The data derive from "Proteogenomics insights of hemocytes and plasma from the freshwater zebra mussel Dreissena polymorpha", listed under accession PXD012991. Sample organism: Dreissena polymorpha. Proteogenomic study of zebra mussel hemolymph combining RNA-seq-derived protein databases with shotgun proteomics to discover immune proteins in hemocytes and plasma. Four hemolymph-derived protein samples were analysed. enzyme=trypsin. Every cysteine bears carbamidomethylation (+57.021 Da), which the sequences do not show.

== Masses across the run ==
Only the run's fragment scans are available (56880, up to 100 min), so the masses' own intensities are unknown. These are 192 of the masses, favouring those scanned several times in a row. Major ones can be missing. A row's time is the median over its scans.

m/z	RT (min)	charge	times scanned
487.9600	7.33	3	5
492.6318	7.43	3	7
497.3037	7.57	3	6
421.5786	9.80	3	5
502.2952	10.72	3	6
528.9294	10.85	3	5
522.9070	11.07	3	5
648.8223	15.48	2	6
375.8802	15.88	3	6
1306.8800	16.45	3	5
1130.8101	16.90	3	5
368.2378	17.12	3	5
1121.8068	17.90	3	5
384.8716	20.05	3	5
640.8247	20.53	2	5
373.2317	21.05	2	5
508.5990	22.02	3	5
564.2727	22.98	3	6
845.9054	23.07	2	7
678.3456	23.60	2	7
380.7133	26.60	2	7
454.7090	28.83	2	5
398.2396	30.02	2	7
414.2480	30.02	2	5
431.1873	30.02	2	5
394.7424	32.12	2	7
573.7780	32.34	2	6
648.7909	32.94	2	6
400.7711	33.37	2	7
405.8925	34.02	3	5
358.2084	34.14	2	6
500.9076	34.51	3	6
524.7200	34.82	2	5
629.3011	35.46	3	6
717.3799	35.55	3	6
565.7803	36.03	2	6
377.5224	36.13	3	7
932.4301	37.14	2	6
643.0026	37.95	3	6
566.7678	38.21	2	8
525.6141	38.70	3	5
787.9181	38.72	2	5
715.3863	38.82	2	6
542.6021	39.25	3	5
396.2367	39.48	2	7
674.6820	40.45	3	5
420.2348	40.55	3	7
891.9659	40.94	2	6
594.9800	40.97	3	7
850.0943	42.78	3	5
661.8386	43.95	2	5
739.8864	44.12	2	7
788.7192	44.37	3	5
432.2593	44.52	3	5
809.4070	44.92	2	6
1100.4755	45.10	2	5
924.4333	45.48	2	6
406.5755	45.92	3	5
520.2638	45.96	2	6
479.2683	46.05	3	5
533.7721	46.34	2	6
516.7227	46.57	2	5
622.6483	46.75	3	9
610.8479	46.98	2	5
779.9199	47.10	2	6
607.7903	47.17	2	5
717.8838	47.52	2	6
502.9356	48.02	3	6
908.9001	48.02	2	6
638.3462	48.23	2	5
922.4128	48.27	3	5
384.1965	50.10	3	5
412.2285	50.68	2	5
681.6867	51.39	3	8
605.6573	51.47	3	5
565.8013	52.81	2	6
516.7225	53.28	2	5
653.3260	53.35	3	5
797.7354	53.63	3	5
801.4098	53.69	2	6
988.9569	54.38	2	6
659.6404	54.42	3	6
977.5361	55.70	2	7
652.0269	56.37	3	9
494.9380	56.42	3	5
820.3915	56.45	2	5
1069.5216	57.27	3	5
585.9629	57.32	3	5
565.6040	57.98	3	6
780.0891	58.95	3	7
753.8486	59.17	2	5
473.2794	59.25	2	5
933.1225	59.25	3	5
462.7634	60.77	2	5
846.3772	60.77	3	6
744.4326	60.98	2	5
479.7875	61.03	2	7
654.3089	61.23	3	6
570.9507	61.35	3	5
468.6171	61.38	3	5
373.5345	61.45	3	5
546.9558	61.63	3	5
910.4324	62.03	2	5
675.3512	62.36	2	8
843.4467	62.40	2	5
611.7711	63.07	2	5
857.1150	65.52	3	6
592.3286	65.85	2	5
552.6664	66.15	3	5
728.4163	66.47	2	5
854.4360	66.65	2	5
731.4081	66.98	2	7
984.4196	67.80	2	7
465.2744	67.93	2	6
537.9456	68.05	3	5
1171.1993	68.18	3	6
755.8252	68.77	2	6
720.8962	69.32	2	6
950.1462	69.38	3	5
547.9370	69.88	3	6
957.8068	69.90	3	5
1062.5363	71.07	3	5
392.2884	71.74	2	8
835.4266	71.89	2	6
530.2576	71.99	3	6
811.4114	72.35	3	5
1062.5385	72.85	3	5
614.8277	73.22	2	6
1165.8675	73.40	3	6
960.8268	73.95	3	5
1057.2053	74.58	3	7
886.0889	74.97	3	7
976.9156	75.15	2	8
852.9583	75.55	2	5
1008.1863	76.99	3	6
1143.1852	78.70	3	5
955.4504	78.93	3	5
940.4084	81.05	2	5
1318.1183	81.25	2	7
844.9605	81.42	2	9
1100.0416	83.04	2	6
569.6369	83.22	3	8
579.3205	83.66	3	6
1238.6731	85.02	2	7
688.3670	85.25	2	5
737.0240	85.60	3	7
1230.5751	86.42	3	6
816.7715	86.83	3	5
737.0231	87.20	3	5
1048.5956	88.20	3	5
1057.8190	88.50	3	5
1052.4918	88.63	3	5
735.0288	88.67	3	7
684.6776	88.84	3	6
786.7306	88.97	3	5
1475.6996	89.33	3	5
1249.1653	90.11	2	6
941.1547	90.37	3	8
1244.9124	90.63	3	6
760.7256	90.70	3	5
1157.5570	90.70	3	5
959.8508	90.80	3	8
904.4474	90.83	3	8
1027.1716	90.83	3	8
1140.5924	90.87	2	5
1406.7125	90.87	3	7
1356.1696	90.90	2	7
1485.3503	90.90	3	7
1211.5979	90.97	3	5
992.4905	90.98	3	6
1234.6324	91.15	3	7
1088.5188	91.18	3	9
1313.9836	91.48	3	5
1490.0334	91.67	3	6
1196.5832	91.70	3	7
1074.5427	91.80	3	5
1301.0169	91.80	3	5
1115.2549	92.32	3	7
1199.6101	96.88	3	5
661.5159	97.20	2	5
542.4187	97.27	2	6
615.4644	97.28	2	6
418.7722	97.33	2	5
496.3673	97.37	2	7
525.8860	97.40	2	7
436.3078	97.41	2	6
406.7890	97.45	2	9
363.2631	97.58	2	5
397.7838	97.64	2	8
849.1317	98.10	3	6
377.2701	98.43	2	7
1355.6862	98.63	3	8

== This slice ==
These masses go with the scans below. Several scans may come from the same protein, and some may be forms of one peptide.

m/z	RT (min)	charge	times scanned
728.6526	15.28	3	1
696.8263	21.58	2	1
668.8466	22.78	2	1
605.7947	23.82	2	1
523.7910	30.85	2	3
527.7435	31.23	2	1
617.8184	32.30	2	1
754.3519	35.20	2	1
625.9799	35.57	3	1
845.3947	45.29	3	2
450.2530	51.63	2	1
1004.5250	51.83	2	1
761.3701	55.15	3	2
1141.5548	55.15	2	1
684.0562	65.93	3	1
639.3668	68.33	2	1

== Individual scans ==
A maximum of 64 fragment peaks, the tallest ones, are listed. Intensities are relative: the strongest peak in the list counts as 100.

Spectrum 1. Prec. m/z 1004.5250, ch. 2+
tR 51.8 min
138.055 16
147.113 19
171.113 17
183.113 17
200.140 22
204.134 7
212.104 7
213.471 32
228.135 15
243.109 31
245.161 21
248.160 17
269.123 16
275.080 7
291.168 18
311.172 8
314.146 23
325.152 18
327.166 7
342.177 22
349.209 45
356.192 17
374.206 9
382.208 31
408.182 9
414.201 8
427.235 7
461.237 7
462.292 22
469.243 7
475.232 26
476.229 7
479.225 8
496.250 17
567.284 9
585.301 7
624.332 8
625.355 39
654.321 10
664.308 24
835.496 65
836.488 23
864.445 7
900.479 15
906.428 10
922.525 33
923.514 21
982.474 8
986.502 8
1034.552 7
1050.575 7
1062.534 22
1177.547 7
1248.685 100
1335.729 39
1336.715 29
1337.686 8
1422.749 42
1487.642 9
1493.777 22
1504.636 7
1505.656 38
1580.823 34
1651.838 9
Putative peptide: LGGQASASSPTQSPIYITTK via the M+1 peak
Certainty: almost certain
Competing matches: none close
Ion assignments: 147.113 y1; 171.113 b2; 200.140 a3; 228.135 b3; 243.109 GGQ internal; 248.160 y2; 314.146 GGQA internal; 327.166 PTQ internal; 349.209 y3; 356.192 b4; 374.206 PIY internal; 414.201 SPTQ internal; 427.235 b5; 461.237 SPIY internal; 462.292 y4; 496.250 b6-H2O; 567.284 b7-H2O; 585.301 b7; 624.332 PTQSPI internal; 625.355 y5; 654.321 b8-H2O; 835.496 y7; 922.525 y8; 1050.575 y9; 1248.685 y11; 1335.729 y12; 1422.749 y13; 1493.777 y14; 1580.823 y15; 1651.838 y16

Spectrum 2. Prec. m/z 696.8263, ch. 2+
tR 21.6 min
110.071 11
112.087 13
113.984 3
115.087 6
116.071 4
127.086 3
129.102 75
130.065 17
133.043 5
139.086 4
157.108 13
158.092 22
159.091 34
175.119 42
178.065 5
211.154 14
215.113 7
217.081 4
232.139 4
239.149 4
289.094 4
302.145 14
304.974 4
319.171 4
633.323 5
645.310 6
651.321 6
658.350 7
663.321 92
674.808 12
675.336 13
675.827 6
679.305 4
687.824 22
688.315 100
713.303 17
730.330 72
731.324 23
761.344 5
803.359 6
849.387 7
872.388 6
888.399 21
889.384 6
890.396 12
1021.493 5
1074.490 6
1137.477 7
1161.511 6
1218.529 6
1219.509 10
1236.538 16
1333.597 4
Putative peptide: RVCQADGTWSGR
Certainty: almost certain
Competing matches: none close
Ion assignments: 112.087 imm(R-NH3); 133.043 imm(C(cam)); 157.108 y1-H2O; 158.092 y1-NH3; 159.091 imm(W); 175.119 y1; 215.113 y2-NH3; 232.139 y2; 239.149 b2-NH3; 289.094 CQ internal; 302.145 y3-NH3; 319.171 y3; 645.310 y6-H2O; 663.321 y6; 687.824 prec-H2O 2+; 688.315 prec-NH3 2+; 713.303 b6-NH3; 730.330 b6; 849.387 y8; 888.399 b8; 1074.490 b9; 1137.477 y10; 1161.511 b10; 1218.529 b11; 1219.509 y11-NH3; 1236.538 y11

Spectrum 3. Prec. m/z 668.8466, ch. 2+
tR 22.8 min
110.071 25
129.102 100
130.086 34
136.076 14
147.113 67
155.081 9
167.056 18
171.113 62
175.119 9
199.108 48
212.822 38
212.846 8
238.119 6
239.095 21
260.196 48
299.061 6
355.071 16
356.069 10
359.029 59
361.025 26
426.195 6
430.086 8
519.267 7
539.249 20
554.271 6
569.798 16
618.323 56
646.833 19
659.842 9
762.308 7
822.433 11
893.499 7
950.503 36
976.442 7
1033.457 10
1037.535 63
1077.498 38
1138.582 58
Putative peptide: TPTSGANRYEIK
Certainty: almost certain
Competing matches: none close
Ion assignments: 129.102 y1-H2O; 130.086 y1-NH3; 136.076 imm(Y); 147.113 y1; 171.113 a2; 199.108 b2; 260.196 y2; 426.195 b5-H2O; 519.267 y9 2+; 539.249 b10 2+; 569.798 y10 2+; 618.323 y11 2+; 659.842 prec-H2O 2+; 822.433 y6; 950.503 y8; 1037.535 y9; 1077.498 b10; 1138.582 y10

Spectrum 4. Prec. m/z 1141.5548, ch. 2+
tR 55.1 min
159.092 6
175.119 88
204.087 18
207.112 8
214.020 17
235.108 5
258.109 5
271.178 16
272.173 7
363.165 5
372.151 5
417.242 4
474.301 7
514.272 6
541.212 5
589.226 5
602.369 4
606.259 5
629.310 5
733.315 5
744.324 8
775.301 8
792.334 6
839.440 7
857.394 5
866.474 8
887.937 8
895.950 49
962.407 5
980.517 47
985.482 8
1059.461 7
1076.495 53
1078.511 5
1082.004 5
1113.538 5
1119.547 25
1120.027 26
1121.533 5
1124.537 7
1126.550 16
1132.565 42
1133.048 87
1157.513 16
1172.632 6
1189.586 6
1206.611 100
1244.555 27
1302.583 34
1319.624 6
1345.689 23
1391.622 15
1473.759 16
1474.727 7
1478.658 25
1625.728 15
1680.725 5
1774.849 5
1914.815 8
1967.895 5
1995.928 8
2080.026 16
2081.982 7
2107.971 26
Putative peptide: SFQENWQRPENTYQSVIR
Certainty: almost certain
Competing matches: none close
Ion assignments: 159.092 imm(W); 175.119 y1; 207.112 a2; 235.108 b2; 258.109 QE internal; 271.178 y2-NH3; 363.165 b3; 372.151 QEN internal; 474.301 y4; 589.226 b5-NH3; 602.369 y5; 606.259 b5; 733.315 PENTYQ internal; 775.301 b6-NH3; 792.334 b6; 866.474 y7; 895.950 y14 2+; 980.517 y8; 1059.461 b8-NH3; 1076.495 b8; 1132.565 prec-H2O 2+; 1133.048 prec-NH3 2+; 1189.586 y10-NH3; 1206.611 y10; 1302.583 b10; 1345.689 y11-NH3; 1473.759 y12-NH3; 1680.725 b13; 2107.971 b17

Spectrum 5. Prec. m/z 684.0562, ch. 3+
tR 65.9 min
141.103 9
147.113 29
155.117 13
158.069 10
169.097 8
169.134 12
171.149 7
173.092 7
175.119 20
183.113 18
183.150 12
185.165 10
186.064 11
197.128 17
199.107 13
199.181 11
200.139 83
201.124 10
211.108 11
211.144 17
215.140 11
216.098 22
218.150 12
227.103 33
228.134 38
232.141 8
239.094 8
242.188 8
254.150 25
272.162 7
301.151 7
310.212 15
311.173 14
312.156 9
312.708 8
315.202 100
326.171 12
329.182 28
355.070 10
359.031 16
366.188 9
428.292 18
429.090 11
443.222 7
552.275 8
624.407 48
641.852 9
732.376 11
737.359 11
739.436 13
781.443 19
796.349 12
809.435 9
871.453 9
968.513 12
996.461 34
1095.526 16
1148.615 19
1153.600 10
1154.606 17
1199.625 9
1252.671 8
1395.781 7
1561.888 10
Putative peptide: NLTNIVLKDSNVDPVLPAK
Certainty: almost certain
Competing matches: none close
Ion assignments: 141.103 PA-CO internal; 147.113 y1; 169.097 PA internal; 169.134 PV-CO internal; 183.150 LP-CO internal; 197.128 PV internal; 200.139 a2; 201.124 y2-NH3; 211.108 b2-NH3; 211.144 LP internal; 215.140 LT internal; 216.098 TN internal; 218.150 y2; 228.134 b2; 242.188 LK internal; 301.151 SNV internal; 310.212 PVL internal; 311.173 b3-H2O; 312.156 b3-NH3; 312.708 y6 2+; 315.202 y3; 329.182 b3; 443.222 b4; 624.407 y6; 641.852 y12 2+; 739.436 y7; 1154.606 y11; 1395.781 y13

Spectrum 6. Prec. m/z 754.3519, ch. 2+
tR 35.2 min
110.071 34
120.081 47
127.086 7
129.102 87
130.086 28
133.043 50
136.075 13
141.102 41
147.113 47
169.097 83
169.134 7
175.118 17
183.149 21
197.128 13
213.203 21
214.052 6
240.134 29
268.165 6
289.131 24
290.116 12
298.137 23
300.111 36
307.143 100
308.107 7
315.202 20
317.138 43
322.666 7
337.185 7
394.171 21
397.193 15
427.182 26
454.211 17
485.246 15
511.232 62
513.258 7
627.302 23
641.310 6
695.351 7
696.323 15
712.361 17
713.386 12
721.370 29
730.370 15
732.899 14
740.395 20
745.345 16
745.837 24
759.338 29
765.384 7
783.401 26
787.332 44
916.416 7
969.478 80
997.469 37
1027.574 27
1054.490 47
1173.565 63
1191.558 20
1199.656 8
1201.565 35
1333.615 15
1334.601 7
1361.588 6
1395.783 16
Putative peptide: CRPVNCPIGFCK
Certainty: almost certain
Competing matches: none close
Ion assignments: 120.081 imm(F); 129.102 y1-H2O; 130.086 y1-NH3; 133.043 a1; 147.113 y1; 169.134 PV-CO internal; 197.128 PV internal; 268.165 PIG internal; 289.131 y2-H2O; 290.116 y2-NH3; 300.111 b2-NH3; 307.143 y2; 308.107 FC internal; 317.138 b2; 394.171 b6 2+; 454.211 y3; 511.232 y4; 513.258 b4; 627.302 b5; 721.370 y6; 745.345 prec-H2O 2+; 745.837 prec-NH3 2+; 759.338 a6; 787.332 b6; 969.478 a8; 997.469 b8; 1054.490 b9; 1173.565 a10; 1191.558 y10; 1201.565 b10; 1361.588 b11

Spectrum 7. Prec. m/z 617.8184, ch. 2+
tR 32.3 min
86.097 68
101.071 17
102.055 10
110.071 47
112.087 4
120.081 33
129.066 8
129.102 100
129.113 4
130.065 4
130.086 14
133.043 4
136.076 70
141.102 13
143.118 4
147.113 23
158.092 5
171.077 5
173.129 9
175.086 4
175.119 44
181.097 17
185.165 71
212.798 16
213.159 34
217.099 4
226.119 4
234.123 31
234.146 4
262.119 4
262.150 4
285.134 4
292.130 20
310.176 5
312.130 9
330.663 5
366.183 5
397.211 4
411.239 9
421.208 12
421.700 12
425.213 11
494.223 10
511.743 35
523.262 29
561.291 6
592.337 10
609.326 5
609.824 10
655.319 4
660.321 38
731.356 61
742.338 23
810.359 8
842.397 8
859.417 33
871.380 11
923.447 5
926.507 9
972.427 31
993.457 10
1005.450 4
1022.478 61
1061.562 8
Putative peptide: LVYQAHFNSR
Certainty: almost certain
Competing matches: none close
Ion assignments: 86.097 imm(L/I); 101.071 imm(Q); 110.071 imm(H); 112.087 imm(R-NH3); 120.081 imm(F); 129.113 imm(R); 136.076 imm(Y); 158.092 y1-NH3; 175.119 y1; 185.165 a2; 213.159 b2; 262.150 y2; 285.134 HF internal; 292.130 YQ internal; 330.663 y5 2+; 366.183 y6 2+; 421.208 y7-H2O 2+; 421.700 y7-NH3 2+; 511.743 y8 2+; 523.262 y4; 660.321 y5; 731.356 y6; 842.397 y7-NH3; 859.417 y7; 1005.450 y8-NH3; 1022.478 y8
Apparently also in the isolation window: NFTESTESYR, charge 2, m/z 617.27; its peaks: 262.119 b2; 425.213 y3; 742.338 y6; 871.380 y7; 972.427 y8

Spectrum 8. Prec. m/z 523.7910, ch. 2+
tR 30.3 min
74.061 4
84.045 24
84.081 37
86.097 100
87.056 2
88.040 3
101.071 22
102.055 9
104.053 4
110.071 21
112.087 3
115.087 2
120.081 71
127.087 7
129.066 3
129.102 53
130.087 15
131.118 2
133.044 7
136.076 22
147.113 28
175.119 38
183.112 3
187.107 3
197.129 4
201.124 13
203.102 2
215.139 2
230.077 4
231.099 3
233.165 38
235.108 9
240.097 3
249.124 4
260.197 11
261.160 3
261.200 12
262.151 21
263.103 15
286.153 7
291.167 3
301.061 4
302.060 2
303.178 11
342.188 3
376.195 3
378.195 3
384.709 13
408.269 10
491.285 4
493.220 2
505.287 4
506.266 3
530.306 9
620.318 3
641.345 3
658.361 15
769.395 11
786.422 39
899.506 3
Putative peptide: FIQQNIQR
Certainty: almost certain
Competing matches: none close
Ion assignments: 84.045 imm(Q-NH3); 86.097 imm(L/I); 87.056 imm(N); 101.071 imm(Q); 112.087 imm(R-NH3); 120.081 imm(F); 175.119 y1; 233.165 a2; 261.160 b2; 286.153 y2-NH3; 303.178 y2; 530.306 y4; 658.361 y5; 769.395 y6-NH3; 786.422 y6; 899.506 y7

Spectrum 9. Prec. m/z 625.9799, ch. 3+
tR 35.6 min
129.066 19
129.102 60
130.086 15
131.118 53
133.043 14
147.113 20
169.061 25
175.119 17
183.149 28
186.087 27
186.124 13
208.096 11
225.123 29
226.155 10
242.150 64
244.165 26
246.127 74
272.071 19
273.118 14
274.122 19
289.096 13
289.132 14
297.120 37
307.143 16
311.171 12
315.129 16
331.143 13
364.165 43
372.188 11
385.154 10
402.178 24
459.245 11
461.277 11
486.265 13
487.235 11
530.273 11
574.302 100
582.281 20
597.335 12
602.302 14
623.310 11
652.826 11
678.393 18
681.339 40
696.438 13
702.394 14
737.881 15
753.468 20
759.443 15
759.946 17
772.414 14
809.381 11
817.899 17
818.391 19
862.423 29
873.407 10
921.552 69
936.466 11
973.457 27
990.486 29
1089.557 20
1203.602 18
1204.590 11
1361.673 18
Putative peptide: IQCLGTNVQCKPIGCK
Certainty: almost certain
Competing matches: none close
Ion assignments: 129.102 y1-H2O; 130.086 y1-NH3; 133.043 imm(C(cam)); 147.113 y1; 225.123 b2-NH3; 226.155 KP internal; 242.150 b2; 246.127 CL-CO internal; 273.118 GTN internal; 274.122 CL internal; 289.096 QC internal; 289.132 y2-H2O; 307.143 y2; 331.143 CLG internal; 364.165 y3; 372.188 GTNV internal; 385.154 b3-NH3; 402.178 b3; 487.235 y8-NH3 2+; 574.302 y5; 602.302 y10 2+; 652.826 y11 2+; 681.339 y12 2+; 702.394 y6; 737.881 y13 2+; 809.381 y14-NH3 2+; 817.899 y14 2+; 862.423 y7; 873.407 y15-NH3 2+; 973.457 y8-NH3; 990.486 y8; 1089.557 y9; 1203.602 y10; 1361.673 y12

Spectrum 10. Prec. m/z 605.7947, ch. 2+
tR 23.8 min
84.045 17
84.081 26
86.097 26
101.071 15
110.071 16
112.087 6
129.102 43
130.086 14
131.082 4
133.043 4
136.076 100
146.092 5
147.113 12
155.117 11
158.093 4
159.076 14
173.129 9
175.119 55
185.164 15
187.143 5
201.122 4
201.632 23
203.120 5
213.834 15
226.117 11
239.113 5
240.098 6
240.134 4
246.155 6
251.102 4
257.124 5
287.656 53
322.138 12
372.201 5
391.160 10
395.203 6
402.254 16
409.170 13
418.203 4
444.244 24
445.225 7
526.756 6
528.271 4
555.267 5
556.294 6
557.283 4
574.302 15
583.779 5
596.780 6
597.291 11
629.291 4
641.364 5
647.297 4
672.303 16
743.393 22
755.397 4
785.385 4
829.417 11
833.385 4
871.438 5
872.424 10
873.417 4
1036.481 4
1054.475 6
Putative peptide: TGYSIDGDARR
Certainty: almost certain
Competing matches: none close
Ion assignments: 86.097 imm(L/I); 112.087 imm(R-NH3); 131.082 a2; 136.076 imm(Y); 158.093 y1-NH3; 159.076 b2; 173.129 SI-CO internal; 175.119 y1; 201.122 SI internal; 251.102 YS internal; 287.656 y5 2+; 322.138 b3; 391.160 b4-H2O; 402.254 y3; 409.170 b4; 445.225 y8 2+; 526.756 y9 2+; 555.267 y10 2+; 556.294 y5-H2O; 557.283 y5-NH3; 574.302 y5; 596.780 prec-H2O 2+; 672.303 y6-NH3; 785.385 y7-NH3; 871.438 y8-H2O; 872.424 y8-NH3

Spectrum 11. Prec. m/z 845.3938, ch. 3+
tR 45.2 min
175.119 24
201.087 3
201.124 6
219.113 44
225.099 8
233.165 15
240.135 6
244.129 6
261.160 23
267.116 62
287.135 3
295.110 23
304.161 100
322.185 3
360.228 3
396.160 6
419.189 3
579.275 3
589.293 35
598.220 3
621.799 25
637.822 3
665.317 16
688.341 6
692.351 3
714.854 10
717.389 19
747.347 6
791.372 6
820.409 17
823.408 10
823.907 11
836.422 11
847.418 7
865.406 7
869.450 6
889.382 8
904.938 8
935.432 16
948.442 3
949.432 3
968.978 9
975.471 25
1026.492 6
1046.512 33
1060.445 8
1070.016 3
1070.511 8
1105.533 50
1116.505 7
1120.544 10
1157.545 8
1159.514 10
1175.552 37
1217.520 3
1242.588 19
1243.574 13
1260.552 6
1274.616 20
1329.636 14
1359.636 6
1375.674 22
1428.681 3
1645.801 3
Putative peptide: YMTSDKYGNVTVEAEEKGLDER
Certainty: more likely than not
Competing matches: none close
Ion assignments: 175.119 y1; 201.087 EA internal; 201.124 VT internal; 244.129 DK internal; 267.116 a2; 287.135 y2-NH3; 295.110 b2; 304.161 y2; 396.160 b3; 419.189 y3; 579.275 y10-H2O 2+; 589.293 y5; 598.220 b5; 637.822 y11 2+; 688.341 y12 2+; 717.389 y6; 823.408 y15 2+; 823.907 y15 2+ 13C; 889.382 b7; 904.938 y16 2+; 968.978 y17 2+; 975.471 y8; 1026.492 y18 2+; 1046.512 y9; 1060.445 b9; 1070.016 y19 2+; 1070.511 y19 2+ 13C; 1120.544 y20 2+; 1157.545 y10-H2O; 1159.514 b10; 1175.552 y10; 1260.552 b11; 1274.616 y11; 1359.636 b12; 1375.674 y12; 1645.801 y15

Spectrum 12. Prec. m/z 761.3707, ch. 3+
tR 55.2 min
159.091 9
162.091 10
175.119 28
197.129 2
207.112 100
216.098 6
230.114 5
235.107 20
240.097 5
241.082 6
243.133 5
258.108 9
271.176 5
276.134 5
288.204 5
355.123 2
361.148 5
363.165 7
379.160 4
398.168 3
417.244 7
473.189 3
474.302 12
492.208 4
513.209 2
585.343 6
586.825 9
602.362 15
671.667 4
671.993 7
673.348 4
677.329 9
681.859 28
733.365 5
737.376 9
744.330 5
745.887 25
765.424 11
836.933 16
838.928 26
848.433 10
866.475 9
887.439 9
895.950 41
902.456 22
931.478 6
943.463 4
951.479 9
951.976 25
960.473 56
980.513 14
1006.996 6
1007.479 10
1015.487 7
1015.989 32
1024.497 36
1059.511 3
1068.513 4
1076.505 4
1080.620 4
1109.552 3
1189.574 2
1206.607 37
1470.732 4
Same neutral mass as scan 4, at another charge and at about the same time. The peaks in common include that scan's b3, y1, y4, y5, y7, y8, y10 and y14 2+.
Putative peptide: SFQENWQRPENTYQSVIR
Certainty: almost certain
Competing matches: none close
Ion assignments: 159.091 imm(W); 175.119 y1; 207.112 a2; 216.098 NT internal; 230.114 QE-CO internal; 235.107 b2; 240.097 QE-H2O internal; 258.108 QE internal; 271.176 y2-NH3; 276.134 FQ internal; 288.204 y2; 361.148 NTY-H2O internal; 363.165 b3; 379.160 NTY internal; 474.302 y4; 492.208 b4; 602.362 y5; 673.348 y11-NH3 2+; 681.859 y11 2+; 737.376 y12-NH3 2+; 745.887 y12 2+; 765.424 y6; 838.928 y13 2+; 866.475 y7; 887.439 y14-NH3 2+; 895.950 y14 2+; 960.473 y15 2+; 980.513 y8; 1015.487 y16-H2O 2+; 1015.989 y16-NH3 2+; 1024.497 y16 2+; 1109.552 y9; 1189.574 y10-NH3; 1206.607 y10

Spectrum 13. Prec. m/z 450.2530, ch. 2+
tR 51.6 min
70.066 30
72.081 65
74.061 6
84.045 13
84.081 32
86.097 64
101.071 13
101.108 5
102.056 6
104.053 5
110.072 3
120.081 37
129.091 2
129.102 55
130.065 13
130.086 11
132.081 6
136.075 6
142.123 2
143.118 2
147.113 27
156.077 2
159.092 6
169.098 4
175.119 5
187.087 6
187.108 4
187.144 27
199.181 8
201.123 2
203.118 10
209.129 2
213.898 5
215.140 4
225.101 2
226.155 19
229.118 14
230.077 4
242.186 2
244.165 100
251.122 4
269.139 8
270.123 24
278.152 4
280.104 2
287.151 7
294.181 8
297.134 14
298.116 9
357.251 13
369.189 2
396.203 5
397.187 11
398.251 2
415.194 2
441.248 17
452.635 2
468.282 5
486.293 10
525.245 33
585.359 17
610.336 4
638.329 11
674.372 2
Putative peptide: QWVEIPK
Certainty: almost certain
Competing matches: none close
Ion assignments: 70.066 imm(P); 72.081 imm(V); 84.045 imm(E-H2O); 84.081 imm(K-NH3); 86.097 imm(L/I); 101.071 a1; 101.108 imm(K); 102.056 imm(E); 129.102 y1-H2O; 130.086 y1-NH3; 147.113 y1; 159.092 imm(W); 201.123 VE-CO internal; 226.155 y2-H2O; 229.118 VE internal; 244.165 y2; 287.151 a2; 297.134 b2-H2O; 298.116 b2-NH3; 357.251 y3; 396.203 b3-H2O; 397.187 b3-NH3; 415.194 WVE internal; 441.248 prec-H2O 2+; 468.282 y4-H2O; 486.293 y4; 525.245 b4-H2O; 585.359 y5; 638.329 b5-H2O

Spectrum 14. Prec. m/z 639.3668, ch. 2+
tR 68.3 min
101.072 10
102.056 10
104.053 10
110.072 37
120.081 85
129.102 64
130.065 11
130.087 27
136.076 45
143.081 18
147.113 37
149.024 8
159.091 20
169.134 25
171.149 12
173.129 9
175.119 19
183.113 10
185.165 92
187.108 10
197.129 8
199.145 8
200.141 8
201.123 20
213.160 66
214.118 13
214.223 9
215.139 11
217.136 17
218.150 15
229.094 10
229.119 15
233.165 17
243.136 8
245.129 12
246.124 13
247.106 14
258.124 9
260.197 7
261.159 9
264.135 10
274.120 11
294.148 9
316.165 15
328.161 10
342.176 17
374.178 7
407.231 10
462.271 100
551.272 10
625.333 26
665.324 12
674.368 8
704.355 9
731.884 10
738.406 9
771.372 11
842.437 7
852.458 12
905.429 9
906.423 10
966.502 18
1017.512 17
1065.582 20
Putative peptide: IVVNNLYPFAK
Certainty: almost certain
Competing matches: none close
Ion assignments: 120.081 imm(F); 129.102 y1-H2O; 130.087 y1-NH3; 136.076 imm(Y); 147.113 y1; 171.149 VV-CO internal; 185.165 a2; 199.145 VV internal; 200.141 y2-H2O; 201.123 y2-NH3; 213.160 b2; 214.118 VN internal; 218.150 y2; 229.094 NN internal; 245.129 PF internal; 316.165 PFA internal; 328.161 VNN internal; 342.176 NNL internal; 462.271 y4; 625.333 y5; 852.458 y7; 966.502 y8

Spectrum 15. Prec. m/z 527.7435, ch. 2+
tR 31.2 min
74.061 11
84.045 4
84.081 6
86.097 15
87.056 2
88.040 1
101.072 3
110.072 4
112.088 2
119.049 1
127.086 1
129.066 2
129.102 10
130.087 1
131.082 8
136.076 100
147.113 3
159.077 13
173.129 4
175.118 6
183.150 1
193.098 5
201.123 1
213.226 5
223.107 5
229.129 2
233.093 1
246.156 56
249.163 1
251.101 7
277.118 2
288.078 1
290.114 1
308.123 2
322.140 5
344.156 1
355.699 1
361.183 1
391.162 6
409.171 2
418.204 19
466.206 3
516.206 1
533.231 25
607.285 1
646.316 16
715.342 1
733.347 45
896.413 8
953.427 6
Relative to scan 10, this peptide measures about 156.10 Da lighter. Shared peaks include that scan's b2, b3, b4 and y1. Shifted by that mass: that scan's y3 to 246.156 (y2 here), y5 to 418.204 (y4 here).
Putative peptide: TGYSIDGDAR
Certainty: almost certain
Competing matches: none close
Ion assignments: 74.061 a1; 86.097 imm(L/I); 88.040 imm(D); 112.088 imm(R-NH3); 131.082 a2; 136.076 imm(Y); 159.077 b2; 173.129 SI-CO internal; 175.118 y1; 201.123 SI internal; 223.107 YS-CO internal; 229.129 y2-NH3; 233.093 YS-H2O internal; 246.156 y2; 251.101 YS internal; 290.114 GYS-H2O internal; 308.123 GYS internal; 322.140 b3; 344.156 y3-NH3; 361.183 y3; 391.162 b4-H2O; 409.171 b4; 418.204 y4; 516.206 y5-NH3; 533.231 y5; 646.316 y6; 715.342 y7-H2O; 733.347 y7; 896.413 y8; 953.427 y9

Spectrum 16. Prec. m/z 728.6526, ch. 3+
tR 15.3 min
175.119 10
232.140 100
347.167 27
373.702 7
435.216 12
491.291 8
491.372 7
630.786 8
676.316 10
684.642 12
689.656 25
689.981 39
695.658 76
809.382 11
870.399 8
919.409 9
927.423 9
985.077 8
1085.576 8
Putative peptide: unidentified

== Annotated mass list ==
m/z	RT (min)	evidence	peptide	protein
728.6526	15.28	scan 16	unknown	-
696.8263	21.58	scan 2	RVCQADGTWSGR	Sushi, von Willebrand factor type A, EGF and pentraxin domain-containing protein 1 (A0A9D4J685)
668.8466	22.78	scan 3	TPTSGANRYEIK	Sushi, von Willebrand factor type A, EGF and pentraxin domain-containing protein 1 (A0A9D4J685)
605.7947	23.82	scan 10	TGYSIDGDARR	Sushi, von Willebrand factor type A, EGF and pentraxin domain-containing protein 1 (A0A9D4J685)
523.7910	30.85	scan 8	FIQQNIQR	Sister chromatid cohesion protein PDS5 homolog A (A0A9D4KGW4)
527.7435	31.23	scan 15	TGYSIDGDAR	Sushi, von Willebrand factor type A, EGF and pentraxin domain-containing protein 1 (A0A9D4J685)
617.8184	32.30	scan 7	LVYQAHFNSR	Sushi, von Willebrand factor type A, EGF and pentraxin domain-containing protein 1 (A0A9D4J685)
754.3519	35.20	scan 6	CRPVNCPIGFCK	Sushi, von Willebrand factor type A, EGF and pentraxin domain-containing protein 1 (A0A9D4J685)
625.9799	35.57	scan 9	IQCLGTNVQCKPIGCK	Sushi, von Willebrand factor type A, EGF and pentraxin domain-containing protein 1 (A0A9D4J685)
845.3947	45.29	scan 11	YMTSDKYGNVTVEAEEKGLDER (uncertain)	-
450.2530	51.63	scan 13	QWVEIPK	Sushi, von Willebrand factor type A, EGF and pentraxin domain-containing protein 1 (A0A9D4J685)
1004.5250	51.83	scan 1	LGGQASASSPTQSPIYITTK via the M+1 peak	Sister chromatid cohesion protein PDS5 homolog A (A0A9D4KGW4)
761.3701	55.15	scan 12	SFQENWQRPENTYQSVIR	Sushi, von Willebrand factor type A, EGF and pentraxin domain-containing protein 1 (A0A9D4J685)
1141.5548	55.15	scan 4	SFQENWQRPENTYQSVIR	Sushi, von Willebrand factor type A, EGF and pentraxin domain-containing protein 1 (A0A9D4J685)
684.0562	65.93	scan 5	NLTNIVLKDSNVDPVLPAK	Sister chromatid cohesion protein PDS5 homolog A (A0A9D4KGW4)
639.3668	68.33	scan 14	IVVNNLYPFAK	Bifunctional purine biosynthesis protein ATIC (A0A9D4BQ13)

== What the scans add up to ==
- Scans 1, 5 and 8: 3 peptides of Sister chromatid cohesion protein PDS5 homolog A (DPMN_112867, A0A9D4KGW4). These scans cover residues 148-167, 521-528 and 639-657 of its 1084 residues.
- Scans 2, 3, 4, 6, 7, 9, 10, 12, 13 and 15: 9 peptides of Sushi, von Willebrand factor type A, EGF and pentraxin domain-containing protein 1 (DPMN_153624, A0A9D4J685). These scans cover residues 154-171, 178-199, 253-259, 511-520, 975-990, 1008-1019 and 1072-1083 of its 1313 residues.